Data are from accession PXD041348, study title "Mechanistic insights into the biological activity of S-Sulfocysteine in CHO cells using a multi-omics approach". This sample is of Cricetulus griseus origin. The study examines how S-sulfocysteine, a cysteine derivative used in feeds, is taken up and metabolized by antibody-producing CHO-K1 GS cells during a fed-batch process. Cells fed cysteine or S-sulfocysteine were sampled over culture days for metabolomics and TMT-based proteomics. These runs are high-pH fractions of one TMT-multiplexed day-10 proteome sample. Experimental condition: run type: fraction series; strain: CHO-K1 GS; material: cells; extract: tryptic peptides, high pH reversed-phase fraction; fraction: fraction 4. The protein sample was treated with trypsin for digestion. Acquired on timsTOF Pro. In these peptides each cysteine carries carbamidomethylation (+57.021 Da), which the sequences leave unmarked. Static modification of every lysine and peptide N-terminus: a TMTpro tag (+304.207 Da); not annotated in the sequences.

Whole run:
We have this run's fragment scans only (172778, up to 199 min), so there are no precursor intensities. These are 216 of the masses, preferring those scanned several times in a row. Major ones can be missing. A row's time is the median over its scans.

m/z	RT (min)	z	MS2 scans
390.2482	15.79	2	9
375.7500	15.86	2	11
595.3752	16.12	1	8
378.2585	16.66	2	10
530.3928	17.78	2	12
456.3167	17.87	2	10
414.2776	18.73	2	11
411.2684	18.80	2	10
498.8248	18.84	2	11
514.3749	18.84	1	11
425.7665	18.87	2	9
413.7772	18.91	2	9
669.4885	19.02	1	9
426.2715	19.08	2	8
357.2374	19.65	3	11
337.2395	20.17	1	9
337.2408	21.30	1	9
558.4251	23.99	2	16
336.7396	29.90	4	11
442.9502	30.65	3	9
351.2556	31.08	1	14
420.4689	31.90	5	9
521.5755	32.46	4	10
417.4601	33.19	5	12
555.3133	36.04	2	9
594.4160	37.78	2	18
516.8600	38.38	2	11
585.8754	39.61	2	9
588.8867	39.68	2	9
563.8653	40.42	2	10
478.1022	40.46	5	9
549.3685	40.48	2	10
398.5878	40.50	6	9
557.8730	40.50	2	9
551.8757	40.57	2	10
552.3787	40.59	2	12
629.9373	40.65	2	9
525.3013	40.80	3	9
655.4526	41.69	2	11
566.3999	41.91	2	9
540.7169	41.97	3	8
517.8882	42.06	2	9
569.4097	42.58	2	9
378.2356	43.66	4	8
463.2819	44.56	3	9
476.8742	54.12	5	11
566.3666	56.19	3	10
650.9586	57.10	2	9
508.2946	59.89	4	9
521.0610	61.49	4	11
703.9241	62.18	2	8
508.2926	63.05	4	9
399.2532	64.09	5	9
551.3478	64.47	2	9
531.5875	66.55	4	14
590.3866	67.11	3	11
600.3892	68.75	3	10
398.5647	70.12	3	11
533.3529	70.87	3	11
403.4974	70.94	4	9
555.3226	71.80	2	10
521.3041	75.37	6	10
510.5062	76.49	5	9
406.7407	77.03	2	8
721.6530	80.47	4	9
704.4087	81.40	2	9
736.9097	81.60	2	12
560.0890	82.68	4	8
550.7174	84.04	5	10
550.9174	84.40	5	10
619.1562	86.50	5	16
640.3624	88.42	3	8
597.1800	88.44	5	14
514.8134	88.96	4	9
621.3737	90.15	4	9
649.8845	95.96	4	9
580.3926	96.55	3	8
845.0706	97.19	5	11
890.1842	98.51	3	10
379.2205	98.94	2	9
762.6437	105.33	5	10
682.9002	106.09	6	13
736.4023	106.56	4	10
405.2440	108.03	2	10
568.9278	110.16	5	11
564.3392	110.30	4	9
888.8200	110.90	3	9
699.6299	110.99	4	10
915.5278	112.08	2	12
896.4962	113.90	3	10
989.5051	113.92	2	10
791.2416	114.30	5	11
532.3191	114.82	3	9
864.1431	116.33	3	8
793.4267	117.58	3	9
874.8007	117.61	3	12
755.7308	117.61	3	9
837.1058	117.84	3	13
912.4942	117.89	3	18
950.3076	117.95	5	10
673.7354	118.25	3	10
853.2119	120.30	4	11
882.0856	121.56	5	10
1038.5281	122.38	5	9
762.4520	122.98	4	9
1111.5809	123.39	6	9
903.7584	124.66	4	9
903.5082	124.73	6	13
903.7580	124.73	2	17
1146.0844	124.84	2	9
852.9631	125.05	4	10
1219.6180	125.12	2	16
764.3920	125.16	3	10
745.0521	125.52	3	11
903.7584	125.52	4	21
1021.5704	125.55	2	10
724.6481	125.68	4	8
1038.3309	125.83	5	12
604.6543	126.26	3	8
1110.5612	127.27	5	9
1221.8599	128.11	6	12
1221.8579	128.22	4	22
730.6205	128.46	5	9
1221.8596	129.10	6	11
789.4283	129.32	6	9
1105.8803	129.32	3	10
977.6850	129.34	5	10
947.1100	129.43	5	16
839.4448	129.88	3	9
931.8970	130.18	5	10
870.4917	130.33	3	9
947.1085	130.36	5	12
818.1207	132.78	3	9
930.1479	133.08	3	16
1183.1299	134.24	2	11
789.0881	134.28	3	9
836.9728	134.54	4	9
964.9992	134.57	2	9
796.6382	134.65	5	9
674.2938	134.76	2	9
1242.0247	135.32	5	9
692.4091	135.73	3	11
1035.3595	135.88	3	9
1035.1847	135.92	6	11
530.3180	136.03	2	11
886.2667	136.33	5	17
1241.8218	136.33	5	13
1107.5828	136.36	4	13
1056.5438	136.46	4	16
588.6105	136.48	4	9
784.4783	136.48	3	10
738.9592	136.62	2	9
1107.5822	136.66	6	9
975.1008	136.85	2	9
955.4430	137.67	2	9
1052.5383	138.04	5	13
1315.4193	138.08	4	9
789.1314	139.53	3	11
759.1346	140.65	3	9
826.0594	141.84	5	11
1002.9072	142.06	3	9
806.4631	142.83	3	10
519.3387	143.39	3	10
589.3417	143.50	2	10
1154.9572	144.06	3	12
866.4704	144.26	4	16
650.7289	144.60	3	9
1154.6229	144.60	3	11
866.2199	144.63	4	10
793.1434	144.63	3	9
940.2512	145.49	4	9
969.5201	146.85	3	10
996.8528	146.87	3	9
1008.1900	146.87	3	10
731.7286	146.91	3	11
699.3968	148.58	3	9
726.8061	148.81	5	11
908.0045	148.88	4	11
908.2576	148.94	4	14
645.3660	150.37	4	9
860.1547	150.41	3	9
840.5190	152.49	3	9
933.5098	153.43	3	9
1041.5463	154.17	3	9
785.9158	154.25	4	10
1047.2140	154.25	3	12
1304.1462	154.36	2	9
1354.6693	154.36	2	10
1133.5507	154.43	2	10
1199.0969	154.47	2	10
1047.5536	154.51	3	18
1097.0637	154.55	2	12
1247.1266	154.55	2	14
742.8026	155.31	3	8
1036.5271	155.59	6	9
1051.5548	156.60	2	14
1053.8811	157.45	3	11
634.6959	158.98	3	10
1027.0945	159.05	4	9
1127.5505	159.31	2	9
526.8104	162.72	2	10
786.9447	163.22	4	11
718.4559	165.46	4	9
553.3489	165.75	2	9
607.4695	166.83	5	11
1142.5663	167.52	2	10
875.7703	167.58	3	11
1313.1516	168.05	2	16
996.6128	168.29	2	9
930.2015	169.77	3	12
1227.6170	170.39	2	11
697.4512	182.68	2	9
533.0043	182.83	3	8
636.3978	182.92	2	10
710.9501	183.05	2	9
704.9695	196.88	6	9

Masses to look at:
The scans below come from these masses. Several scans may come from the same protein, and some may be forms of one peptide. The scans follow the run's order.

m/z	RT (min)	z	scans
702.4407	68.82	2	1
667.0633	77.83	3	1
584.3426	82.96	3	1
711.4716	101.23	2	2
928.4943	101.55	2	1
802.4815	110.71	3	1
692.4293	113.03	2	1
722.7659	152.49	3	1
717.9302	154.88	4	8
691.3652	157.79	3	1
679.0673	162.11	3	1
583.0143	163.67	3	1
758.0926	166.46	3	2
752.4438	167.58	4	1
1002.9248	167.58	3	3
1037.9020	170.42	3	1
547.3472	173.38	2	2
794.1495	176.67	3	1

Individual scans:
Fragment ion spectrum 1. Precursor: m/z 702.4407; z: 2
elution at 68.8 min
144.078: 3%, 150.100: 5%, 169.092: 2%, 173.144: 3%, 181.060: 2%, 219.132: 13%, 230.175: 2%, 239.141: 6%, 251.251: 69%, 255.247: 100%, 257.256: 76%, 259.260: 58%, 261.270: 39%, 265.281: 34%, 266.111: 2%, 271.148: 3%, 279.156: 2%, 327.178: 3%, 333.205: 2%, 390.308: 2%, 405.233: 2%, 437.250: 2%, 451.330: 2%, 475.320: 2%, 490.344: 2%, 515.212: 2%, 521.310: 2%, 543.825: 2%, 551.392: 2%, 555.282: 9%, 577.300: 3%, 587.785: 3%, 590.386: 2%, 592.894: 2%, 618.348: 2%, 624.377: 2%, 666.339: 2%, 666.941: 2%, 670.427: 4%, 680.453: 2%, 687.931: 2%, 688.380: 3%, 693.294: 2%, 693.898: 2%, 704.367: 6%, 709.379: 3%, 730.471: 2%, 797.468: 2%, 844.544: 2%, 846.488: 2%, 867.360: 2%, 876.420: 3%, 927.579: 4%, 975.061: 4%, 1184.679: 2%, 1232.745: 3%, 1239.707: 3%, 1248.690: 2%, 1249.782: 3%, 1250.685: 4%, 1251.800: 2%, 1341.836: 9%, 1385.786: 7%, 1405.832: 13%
Matched peaks: -
Proposed peptides: no peptide assigned

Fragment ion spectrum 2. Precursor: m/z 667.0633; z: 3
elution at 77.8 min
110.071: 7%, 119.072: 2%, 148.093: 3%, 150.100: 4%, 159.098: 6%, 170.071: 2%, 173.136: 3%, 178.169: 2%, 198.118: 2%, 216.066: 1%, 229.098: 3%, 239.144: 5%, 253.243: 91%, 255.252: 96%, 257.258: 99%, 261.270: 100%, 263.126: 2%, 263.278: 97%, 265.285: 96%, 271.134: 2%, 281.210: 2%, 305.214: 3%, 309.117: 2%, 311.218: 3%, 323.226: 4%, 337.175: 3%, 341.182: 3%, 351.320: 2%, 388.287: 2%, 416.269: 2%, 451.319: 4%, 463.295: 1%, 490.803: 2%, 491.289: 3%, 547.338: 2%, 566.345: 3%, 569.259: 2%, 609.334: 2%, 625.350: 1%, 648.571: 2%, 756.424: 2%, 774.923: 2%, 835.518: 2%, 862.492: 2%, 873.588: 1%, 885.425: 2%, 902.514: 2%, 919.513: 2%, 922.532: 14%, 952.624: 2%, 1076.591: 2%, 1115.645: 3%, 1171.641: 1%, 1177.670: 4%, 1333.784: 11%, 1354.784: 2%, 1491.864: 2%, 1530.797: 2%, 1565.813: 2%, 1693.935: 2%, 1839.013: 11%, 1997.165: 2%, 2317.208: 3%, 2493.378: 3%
Matched peaks: y1+ at 451.319 | y2+ at 566.345 | y6+ at 922.532 | y8+ at 1076.591 | b1+ at 491.289 | b3++ at 490.803 | b9++ at 774.923 | y9-NH3+ at 1491.864 | a1+ at 463.295 | a3+ at 952.624 | whole tag at 305.214
Proposed peptides:
  WKGPPASTDK | 90%

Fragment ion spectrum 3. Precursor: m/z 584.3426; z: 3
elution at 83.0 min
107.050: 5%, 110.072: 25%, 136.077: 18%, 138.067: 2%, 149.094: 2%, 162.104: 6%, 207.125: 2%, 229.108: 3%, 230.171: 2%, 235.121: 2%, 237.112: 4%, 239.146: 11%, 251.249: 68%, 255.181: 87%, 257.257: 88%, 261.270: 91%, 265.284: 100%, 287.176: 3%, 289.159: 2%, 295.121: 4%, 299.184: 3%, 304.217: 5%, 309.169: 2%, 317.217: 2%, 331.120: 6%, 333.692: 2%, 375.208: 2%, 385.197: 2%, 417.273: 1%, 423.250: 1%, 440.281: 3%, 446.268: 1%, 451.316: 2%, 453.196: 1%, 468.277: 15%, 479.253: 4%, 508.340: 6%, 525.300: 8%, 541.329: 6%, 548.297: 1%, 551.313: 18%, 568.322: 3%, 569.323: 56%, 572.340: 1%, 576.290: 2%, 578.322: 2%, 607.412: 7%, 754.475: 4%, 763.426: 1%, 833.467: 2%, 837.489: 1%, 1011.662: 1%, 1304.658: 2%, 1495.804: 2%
Matched peaks: y1+ at 451.316 | y2+ at 508.340 | y3+ at 607.412 | y4+ at 754.475 | y5++ at 446.268 | b1+ at 468.277 | b2+ at 569.323 | b4+ at 763.426 | b2-H2O+ at 551.313 | a1+ at 440.281 | a2+ at 541.329 | PPPHF internal at 576.290 | H immonium at 110.072 | Y immonium at 136.077
Proposed peptides:
  YTPPPHFVGK | 99%

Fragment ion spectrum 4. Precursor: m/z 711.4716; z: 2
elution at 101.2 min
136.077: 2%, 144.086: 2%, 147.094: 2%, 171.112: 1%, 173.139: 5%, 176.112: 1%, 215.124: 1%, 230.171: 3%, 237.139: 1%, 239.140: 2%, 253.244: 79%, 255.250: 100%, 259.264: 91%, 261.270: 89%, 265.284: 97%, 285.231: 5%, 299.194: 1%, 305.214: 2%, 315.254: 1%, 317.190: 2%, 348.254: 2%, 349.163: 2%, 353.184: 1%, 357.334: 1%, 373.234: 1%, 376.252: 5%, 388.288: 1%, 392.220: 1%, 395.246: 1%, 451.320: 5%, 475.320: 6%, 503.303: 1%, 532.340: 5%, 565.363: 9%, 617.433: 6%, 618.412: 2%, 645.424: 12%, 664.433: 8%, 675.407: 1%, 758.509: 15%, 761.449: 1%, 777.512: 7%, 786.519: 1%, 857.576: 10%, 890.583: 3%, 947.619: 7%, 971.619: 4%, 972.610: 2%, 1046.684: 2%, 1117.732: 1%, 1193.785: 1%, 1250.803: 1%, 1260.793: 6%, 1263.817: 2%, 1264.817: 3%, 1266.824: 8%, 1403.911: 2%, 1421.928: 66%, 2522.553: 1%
Matched peaks: y1+ at 451.320 | y2+ at 565.363 | y3+ at 664.433 | y4+ at 777.512 | y6+ at 947.619 | y7+ at 1046.684 | b1+ at 376.252 | b2+ at 475.320 | b3+ at 532.340 | b4+ at 645.424 | b5+ at 758.509 | b6+ at 857.576 | b7+ at 971.619 | a1+ at 348.254 | a4+ at 617.433 | precursor+ at 1421.928 | whole tag at 305.214
Proposed peptides:
  AVGIIVNK | 90%

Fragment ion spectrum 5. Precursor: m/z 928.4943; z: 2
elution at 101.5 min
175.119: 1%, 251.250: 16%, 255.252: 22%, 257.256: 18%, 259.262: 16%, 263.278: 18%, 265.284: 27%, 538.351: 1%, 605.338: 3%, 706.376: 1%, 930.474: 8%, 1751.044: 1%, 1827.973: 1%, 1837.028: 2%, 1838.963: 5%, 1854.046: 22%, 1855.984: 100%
Matched peaks: y2+ at 538.351 | b2+ at 605.338 | b3+ at 706.376 | precursor+ at 1855.984
Proposed peptides:
  NWTFSSQYSK | 90%

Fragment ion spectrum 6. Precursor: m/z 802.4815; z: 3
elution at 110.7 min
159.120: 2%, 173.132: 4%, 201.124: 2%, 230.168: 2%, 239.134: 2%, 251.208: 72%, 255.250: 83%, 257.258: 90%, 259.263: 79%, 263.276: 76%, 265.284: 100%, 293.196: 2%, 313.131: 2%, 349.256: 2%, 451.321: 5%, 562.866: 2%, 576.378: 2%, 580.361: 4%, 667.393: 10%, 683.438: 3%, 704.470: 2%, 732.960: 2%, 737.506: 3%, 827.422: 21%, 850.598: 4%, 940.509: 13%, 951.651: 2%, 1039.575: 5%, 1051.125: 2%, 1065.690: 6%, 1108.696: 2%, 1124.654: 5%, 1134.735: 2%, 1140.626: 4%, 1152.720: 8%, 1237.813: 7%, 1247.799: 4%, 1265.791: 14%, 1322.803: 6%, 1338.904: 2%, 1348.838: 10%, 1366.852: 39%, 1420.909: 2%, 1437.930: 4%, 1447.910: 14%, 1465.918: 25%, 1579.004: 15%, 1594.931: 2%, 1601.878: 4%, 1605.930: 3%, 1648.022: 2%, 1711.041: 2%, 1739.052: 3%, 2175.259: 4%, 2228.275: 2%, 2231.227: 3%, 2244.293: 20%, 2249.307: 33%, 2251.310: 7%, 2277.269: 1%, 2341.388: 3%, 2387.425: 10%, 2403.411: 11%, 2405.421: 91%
Matched peaks: y1+ at 451.321 | y2+ at 580.361 | y3+ at 667.393 | y4+ at 827.422 | y5+ at 940.509 | y6+ at 1039.575 | y7+ at 1140.626 | b2+ at 850.598 | b3+ at 951.651 | b4+ at 1065.690 | b5+ at 1152.720 | b7+ at 1366.852 | b8+ at 1465.918 | b9+ at 1579.004 | b6-H2O+ at 1247.799 | b7-H2O+ at 1348.838 | b8-H2O+ at 1447.910 | a8+ at 1437.930 | precursor+ at 2405.421
Proposed peptides:
  KITNSLTVLCSEK | 99%

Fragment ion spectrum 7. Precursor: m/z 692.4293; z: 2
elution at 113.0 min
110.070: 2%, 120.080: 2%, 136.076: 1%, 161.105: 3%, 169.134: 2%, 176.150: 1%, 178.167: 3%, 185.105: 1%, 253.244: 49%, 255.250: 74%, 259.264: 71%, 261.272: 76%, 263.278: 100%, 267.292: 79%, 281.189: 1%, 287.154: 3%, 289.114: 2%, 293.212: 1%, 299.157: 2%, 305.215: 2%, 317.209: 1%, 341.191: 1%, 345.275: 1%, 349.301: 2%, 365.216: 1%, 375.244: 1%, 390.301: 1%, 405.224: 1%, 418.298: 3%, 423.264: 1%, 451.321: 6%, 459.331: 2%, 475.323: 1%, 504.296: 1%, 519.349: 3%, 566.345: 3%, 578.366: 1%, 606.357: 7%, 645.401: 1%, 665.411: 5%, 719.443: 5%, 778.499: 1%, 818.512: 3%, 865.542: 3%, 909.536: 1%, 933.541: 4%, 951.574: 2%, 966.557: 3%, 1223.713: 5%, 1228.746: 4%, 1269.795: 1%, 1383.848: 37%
Matched peaks: y1+ at 451.321 | y2+ at 566.345 | y3+ at 665.411 | y4+ at 778.499 | y5+ at 909.536 | y6+ at 966.557 | b1+ at 418.298 | b2+ at 475.323 | b3+ at 606.357 | b4+ at 719.443 | b5+ at 818.512 | b6+ at 933.541 | a1+ at 390.301 | a3+ at 578.366 | precursor+ at 1383.848 | whole tag at 305.215
Proposed peptides:
  LGMIVDK | 90%

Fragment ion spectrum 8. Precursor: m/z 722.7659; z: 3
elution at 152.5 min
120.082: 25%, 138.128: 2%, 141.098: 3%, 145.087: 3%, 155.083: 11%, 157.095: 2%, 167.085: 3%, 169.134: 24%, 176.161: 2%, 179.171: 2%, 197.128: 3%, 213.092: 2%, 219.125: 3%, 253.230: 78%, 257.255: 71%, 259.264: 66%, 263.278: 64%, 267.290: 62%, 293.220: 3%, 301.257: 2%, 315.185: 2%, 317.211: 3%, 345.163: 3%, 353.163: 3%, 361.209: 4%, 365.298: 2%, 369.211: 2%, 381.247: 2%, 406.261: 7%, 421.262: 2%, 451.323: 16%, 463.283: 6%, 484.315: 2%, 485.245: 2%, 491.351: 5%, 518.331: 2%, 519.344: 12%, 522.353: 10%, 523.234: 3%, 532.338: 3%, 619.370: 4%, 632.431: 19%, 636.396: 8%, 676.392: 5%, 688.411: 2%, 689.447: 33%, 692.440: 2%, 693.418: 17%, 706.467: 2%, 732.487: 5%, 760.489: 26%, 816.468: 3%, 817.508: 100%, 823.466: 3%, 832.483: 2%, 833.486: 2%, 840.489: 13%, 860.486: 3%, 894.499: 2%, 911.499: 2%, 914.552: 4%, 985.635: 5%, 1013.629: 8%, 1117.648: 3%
Matched peaks: y1+ at 451.323 | y2+ at 522.353 | y3+ at 636.396 | y4+ at 693.418 | y5+ at 840.489 | b1+ at 406.261 | b2+ at 519.344 | b3+ at 632.431 | b4+ at 689.447 | b5+ at 760.489 | b6+ at 817.508 | b7+ at 914.552 | b8+ at 1013.629 | y3-NH3+ at 619.370 | y4-NH3+ at 676.392 | y5-NH3+ at 823.466 | y6-NH3+ at 894.499 | a2+ at 491.351 | a5+ at 732.487 | a8+ at 985.635 | F immonium at 120.082
Proposed peptides:
  TILGAGPVLEAFGNAK | 99%

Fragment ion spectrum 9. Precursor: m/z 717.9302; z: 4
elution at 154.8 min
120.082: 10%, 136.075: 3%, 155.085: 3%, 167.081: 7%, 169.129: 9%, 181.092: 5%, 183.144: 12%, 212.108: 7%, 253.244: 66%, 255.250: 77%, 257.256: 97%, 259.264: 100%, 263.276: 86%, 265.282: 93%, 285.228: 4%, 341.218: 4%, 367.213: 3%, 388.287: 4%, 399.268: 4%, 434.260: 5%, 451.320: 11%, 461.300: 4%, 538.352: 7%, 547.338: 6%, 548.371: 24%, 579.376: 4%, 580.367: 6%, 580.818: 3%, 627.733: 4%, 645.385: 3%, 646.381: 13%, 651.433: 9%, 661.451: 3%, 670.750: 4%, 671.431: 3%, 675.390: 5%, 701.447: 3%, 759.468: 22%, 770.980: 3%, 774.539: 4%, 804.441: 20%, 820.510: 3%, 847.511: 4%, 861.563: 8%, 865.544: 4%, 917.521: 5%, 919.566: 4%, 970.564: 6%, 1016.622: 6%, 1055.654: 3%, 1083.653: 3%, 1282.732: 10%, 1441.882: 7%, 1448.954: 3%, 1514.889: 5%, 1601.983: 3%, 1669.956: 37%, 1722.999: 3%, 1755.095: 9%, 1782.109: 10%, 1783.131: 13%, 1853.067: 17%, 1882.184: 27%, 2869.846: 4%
Matched peaks: y1+ at 451.320 | y2+ at 579.376 | y5+ at 820.510 | y8+ at 1448.954 | y11++ at 919.566 | b1+ at 434.260 | b2+ at 547.338 | b3+ at 675.390 | b4+ at 804.441 | b5+ at 917.521 | b10+ at 1853.067 | F immonium at 120.082
Proposed peptides:
  ELQELNELFKPVVAAQK | 90%

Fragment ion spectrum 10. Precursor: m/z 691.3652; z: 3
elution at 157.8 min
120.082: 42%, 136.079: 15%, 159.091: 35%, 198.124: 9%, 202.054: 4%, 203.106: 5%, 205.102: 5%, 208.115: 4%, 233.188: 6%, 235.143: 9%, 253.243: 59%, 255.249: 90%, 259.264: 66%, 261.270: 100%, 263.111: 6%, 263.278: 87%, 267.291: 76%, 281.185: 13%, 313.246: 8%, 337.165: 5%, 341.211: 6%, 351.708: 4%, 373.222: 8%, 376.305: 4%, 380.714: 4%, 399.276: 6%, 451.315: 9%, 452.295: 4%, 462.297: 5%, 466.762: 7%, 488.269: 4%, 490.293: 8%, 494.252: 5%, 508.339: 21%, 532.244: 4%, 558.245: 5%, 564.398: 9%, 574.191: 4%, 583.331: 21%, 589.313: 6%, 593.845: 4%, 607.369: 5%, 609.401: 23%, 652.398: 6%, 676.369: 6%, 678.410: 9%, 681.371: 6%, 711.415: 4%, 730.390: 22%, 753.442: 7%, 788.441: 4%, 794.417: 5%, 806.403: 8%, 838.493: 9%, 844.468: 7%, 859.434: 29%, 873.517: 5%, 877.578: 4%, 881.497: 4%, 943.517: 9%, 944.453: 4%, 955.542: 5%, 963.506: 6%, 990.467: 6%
Matched peaks: y1+ at 451.315 | y2+ at 508.339 | y3+ at 609.401 | y5+ at 838.493 | b2+ at 583.331 | b3+ at 730.390 | b4+ at 859.434 | b5+ at 990.467 | F immonium at 120.082
Proposed peptides:
  FMFEMPFTQTGK | 99%

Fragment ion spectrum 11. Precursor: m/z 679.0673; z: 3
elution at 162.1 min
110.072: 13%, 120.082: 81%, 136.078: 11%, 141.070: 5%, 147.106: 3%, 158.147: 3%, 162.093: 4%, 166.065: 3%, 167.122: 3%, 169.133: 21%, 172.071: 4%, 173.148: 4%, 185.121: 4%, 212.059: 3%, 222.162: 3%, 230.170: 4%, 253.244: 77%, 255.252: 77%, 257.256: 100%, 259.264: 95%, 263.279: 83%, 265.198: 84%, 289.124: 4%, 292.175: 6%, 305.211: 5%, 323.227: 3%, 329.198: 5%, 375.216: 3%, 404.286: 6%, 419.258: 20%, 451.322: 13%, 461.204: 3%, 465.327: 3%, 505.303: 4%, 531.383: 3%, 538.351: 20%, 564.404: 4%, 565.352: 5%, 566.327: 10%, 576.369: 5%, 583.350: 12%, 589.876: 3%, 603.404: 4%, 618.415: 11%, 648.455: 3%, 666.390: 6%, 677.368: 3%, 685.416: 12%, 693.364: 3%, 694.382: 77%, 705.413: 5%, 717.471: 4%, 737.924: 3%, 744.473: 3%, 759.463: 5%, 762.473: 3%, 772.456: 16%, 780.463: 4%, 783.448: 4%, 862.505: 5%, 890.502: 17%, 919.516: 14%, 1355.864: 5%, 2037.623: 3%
Matched peaks: y1+ at 451.322 | y2+ at 538.351 | y3+ at 685.416 | y4+ at 772.456 | y5+ at 919.516 | b1+ at 419.258 | b2+ at 566.327 | b3+ at 694.382 | b5+ at 890.502 | b3-NH3+ at 677.368 | a3+ at 666.390 | a5+ at 862.505 | F immonium at 120.082
Proposed peptides:
  NFQPVIIFSFSK | 99%

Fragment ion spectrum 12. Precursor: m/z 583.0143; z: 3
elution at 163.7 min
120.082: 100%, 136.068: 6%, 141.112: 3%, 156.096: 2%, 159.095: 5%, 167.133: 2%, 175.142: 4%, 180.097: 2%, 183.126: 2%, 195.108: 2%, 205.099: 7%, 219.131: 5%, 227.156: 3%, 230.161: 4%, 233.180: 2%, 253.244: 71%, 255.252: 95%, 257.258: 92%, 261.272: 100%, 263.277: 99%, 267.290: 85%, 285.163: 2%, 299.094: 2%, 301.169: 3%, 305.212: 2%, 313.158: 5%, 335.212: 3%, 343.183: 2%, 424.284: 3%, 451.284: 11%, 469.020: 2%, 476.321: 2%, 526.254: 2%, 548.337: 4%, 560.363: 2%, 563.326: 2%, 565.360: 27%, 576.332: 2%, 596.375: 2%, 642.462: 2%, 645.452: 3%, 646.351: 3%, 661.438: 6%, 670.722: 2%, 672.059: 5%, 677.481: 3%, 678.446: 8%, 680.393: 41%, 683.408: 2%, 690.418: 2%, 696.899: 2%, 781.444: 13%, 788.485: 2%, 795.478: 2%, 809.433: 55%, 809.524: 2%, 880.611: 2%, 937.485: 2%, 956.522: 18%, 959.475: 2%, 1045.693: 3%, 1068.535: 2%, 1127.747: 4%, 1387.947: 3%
Matched peaks: y3+ at 678.446 | b2+ at 565.360 | b3+ at 680.393 | b4+ at 809.433 | y2-NH3+ at 548.337 | a1+ at 424.284 | a4+ at 781.444 | F immonium at 120.082 | whole tag at 305.212
Proposed peptides:
  FLDEFLLNK | 98%

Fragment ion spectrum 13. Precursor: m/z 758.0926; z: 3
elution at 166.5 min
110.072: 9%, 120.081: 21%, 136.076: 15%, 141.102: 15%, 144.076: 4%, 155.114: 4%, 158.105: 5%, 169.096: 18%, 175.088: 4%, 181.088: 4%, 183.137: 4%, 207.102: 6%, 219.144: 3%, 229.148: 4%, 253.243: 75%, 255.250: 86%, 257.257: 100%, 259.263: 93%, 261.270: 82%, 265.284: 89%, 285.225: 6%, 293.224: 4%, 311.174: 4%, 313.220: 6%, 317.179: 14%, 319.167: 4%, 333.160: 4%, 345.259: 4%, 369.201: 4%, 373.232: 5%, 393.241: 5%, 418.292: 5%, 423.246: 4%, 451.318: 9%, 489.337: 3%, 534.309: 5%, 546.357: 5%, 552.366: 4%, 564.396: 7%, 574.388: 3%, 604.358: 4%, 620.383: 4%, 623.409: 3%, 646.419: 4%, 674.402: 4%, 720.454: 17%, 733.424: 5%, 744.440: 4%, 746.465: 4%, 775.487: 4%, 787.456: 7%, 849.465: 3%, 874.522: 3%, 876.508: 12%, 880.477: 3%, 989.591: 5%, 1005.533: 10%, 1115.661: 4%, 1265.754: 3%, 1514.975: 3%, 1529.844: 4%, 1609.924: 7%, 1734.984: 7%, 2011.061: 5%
Matched peaks: y1+ at 451.318 | y2+ at 552.366 | y3+ at 623.409 | y4+ at 720.454 | b1+ at 418.292 | b2+ at 546.357 | b6+ at 1005.533 | a3+ at 646.419 | F immonium at 120.081
Proposed peptides:
  LQQAMEMVGFLPATK | 90%

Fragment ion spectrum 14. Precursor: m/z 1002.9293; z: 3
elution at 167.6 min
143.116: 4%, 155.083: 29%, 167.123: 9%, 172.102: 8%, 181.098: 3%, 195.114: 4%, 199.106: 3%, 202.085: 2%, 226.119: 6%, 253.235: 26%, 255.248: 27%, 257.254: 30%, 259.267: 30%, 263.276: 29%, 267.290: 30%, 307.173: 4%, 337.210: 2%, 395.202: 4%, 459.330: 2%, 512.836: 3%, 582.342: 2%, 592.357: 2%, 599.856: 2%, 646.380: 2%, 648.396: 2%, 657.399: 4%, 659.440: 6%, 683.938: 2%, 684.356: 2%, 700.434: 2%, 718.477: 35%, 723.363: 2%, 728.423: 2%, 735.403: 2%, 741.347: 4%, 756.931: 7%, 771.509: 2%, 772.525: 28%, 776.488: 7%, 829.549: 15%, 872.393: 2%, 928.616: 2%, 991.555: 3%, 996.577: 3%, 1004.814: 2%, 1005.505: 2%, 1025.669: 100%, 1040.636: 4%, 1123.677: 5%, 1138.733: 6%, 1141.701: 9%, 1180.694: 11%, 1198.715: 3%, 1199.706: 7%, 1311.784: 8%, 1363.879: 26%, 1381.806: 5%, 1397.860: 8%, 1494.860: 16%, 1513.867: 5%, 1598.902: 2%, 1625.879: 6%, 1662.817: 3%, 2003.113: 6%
Matched peaks: y4+ at 718.477 | y6+ at 928.616 | y7+ at 1025.669 | y11+ at 1363.879 | b3+ at 659.440 | b4+ at 772.525 | b5+ at 829.549 | b7+ at 1040.636 | b8+ at 1141.701 | b9+ at 1198.715 | b10+ at 1311.784 | b8-H2O+ at 1123.677 | b9-H2O+ at 1180.694 | b11-NH3+ at 1381.806 | b13-H2O+ at 1494.860 | b14-H2O+ at 1625.879 | GP internal at 155.083 | PP internal at 195.114 | PGA internal at 226.119
Proposed peptides:
  QILLGPNTGLSGGMPGALPPLPGKI | 99%

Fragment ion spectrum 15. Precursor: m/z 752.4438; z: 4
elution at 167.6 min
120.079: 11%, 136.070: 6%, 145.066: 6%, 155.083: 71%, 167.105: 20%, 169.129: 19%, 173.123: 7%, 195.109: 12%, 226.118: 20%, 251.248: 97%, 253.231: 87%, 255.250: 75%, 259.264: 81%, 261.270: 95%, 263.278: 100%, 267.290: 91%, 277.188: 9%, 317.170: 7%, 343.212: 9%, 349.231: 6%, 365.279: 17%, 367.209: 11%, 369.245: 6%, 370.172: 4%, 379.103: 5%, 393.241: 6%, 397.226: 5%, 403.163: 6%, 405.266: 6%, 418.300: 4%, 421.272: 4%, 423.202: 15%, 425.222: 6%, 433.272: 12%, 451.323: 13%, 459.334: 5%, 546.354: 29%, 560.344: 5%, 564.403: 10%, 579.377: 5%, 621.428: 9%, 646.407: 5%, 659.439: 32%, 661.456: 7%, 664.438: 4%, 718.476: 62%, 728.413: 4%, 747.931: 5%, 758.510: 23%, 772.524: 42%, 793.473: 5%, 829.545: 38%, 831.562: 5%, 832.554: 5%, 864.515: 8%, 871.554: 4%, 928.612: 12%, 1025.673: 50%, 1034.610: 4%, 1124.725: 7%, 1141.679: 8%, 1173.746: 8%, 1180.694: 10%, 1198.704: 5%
The same neutral mass as scan 14, in a different charge state and at about the same time. Shared peaks include that scan's b3+, b4+, b5+, b8+, b9+, y4+, y6+ and y7+.
Matched peaks: y2+ at 564.403 | y3+ at 621.428 | y4+ at 718.476 | y5+ at 831.562 | y6+ at 928.612 | y7+ at 1025.673 | b1+ at 433.272 | b2+ at 546.354 | b3+ at 659.439 | b4+ at 772.524 | b5+ at 829.545 | b8+ at 1141.679 | b9+ at 1198.704 | b9-H2O+ at 1180.694 | PGA internal at 226.118 | GPNT internal at 370.172
Proposed peptides:
  QILLGPNTGLSGGMPGALPPLPGKI | 99%

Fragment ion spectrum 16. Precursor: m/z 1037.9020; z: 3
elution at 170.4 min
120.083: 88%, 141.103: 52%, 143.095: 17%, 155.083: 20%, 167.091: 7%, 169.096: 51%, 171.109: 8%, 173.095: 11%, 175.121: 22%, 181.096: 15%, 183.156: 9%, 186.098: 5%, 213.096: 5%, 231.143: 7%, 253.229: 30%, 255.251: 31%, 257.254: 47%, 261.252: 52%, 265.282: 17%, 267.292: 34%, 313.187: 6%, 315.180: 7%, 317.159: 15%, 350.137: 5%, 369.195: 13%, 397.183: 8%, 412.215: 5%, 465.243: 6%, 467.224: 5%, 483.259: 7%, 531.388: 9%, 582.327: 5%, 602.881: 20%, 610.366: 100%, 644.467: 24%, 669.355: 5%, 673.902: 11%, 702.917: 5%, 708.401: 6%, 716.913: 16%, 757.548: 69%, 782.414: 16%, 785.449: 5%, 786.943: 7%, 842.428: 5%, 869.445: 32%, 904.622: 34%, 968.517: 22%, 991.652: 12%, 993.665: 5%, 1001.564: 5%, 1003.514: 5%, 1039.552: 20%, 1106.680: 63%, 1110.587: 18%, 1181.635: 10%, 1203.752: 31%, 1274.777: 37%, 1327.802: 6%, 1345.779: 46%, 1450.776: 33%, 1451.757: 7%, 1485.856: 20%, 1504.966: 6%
Matched peaks: y1+ at 175.121 | y6+ at 610.366 | y8+ at 782.414 | y9+ at 869.445 | y10+ at 968.517 | y11+ at 1039.552 | y12+ at 1110.587 | y13+ at 1181.635 | y16+ at 1450.776 | y23++ at 1003.514 | b2+ at 531.388 | b3+ at 644.467 | b4+ at 757.548 | b5+ at 904.622 | b6+ at 991.652 | b7+ at 1106.680 | b8+ at 1203.752 | b9+ at 1274.777 | b10+ at 1345.779 | b10-H2O+ at 1327.802 | b12-H2O+ at 1485.856 | PA-CO internal at 141.103 | PG internal at 155.083 | PA internal at 169.096 | AAAV internal at 313.187 | FSD internal at 350.137 | PTAAAA internal at 483.259 | F immonium at 120.083
Proposed peptides:
  LLLLFSDPAASASAPTAAAAVSGDPGPALR | 99%

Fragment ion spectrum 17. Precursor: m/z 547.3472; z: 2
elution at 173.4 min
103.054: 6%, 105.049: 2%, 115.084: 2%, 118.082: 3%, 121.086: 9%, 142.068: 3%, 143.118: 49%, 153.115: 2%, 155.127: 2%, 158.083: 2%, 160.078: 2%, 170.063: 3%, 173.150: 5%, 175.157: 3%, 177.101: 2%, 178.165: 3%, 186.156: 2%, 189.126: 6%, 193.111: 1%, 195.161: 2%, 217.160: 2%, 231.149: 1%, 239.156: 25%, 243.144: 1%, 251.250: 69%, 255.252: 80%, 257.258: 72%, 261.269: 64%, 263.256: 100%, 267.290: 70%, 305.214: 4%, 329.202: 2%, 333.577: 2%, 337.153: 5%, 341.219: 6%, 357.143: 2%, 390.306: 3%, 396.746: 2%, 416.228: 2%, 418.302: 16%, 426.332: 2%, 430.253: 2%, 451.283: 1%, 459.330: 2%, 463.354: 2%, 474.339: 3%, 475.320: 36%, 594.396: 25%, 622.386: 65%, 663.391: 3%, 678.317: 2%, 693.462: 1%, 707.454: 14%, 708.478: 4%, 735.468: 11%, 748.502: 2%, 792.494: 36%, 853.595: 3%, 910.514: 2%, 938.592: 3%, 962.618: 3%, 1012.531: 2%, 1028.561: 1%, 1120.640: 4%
Matched peaks: y2+ at 189.126 | b1+ at 418.302 | b2+ at 475.320 | b3+ at 622.386 | b4+ at 735.468 | b5+ at 792.494 | b7+ at 962.618 | y4-H2O+ at 341.219 | a1+ at 390.306 | a3+ at 594.396 | whole tag at 305.214
Proposed peptides:
  IGFLGLGL | 50%
  IGFIGLGL | 50%
Mass alone cannot separate the I and L versions.

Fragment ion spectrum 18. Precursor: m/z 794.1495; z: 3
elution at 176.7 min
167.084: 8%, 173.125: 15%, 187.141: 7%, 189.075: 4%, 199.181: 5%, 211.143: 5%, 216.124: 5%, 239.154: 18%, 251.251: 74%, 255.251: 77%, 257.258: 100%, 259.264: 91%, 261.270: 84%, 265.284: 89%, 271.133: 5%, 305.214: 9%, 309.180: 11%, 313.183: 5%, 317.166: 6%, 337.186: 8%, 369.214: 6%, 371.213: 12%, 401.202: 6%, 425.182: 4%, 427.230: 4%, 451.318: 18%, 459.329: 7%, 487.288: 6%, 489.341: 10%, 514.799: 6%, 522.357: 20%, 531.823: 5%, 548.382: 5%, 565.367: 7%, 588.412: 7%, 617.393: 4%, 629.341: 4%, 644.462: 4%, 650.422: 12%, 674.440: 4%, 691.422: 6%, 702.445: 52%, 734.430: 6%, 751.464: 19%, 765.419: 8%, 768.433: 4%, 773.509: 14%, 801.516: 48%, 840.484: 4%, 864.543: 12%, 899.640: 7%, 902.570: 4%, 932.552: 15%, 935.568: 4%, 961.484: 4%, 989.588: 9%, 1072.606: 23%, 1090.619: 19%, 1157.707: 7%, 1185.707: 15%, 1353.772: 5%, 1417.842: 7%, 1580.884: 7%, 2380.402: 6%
Matched peaks: y1+ at 451.318 | y2+ at 522.357 | y3+ at 650.422 | y4+ at 751.464 | y5+ at 864.543 | b2+ at 489.341 | b3+ at 588.412 | b4+ at 702.445 | b5+ at 801.516 | b6+ at 932.552 | b7+ at 989.588 | b8+ at 1090.619 | b11+ at 1417.842 | y4-NH3+ at 734.430 | b8-H2O+ at 1072.606 | b9-H2O+ at 1185.707 | whole tag at 305.214
Proposed peptides:
  LAVNVMGTLLTVLTQAK | 99%

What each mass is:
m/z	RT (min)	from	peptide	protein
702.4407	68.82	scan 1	unassigned	-
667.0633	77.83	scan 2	WKGPPASTDK	Mtrex
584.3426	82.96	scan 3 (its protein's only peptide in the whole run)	YTPPPHFVGK	Ndufs5 (rests on one peptide)
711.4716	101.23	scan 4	AVGIIVNK	Rpl21
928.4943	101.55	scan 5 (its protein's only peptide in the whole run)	NWTFSSQYSK	Vezt (rests on one peptide)
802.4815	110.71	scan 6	KITNSLTVLCSEK	Eif3j
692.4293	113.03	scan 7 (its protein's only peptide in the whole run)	LGMIVDK	Calu (rests on one peptide)
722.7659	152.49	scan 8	TILGAGPVLEAFGNAK	Vesicle transport protein USE1 (A0A061IMH7)
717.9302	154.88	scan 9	ELQELNELFKPVVAAQK	Zc3h15
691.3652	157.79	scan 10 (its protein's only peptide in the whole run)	FMFEMPFTQTGK	Dock9 (rests on one peptide)
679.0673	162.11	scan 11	NFQPVIIFSFSK	Mtrex
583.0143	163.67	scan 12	FLDEFLLNK	Vesicle transport protein USE1 (A0A061IMH7)
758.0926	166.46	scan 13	LQQAMEMVGFLPATK	Vesicle transport protein USE1 (A0A061IMH7)
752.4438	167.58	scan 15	QILLGPNTGLSGGMPGALPPLPGKI	Tomm22
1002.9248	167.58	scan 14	QILLGPNTGLSGGMPGALPPLPGKI	Tomm22
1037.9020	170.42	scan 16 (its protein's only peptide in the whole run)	LLLLFSDPAASASAPTAAAAVSGDPGPALR	Kdm3b (rests on one peptide)
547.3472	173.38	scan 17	IGFLGLGL (I or L uncertain)	Glyr1
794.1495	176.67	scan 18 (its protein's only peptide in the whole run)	LAVNVMGTLLTVLTQAK	Ints2 (rests on one peptide)

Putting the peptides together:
- Scans 2 and 11: 2 peptides of Exosome RNA helicase MTR4 (Mtrex, A0A061ICN7). These scans cover residues 33-42 and 384-395 of its 1041 residues.
- Scans 8, 12 and 13: 3 peptides of Vesicle transport protein USE1 (H671_1g1656, A0A061IMH7). These scans cover residues 271-286, 384-398 and 1516-1524 of its 2356 residues.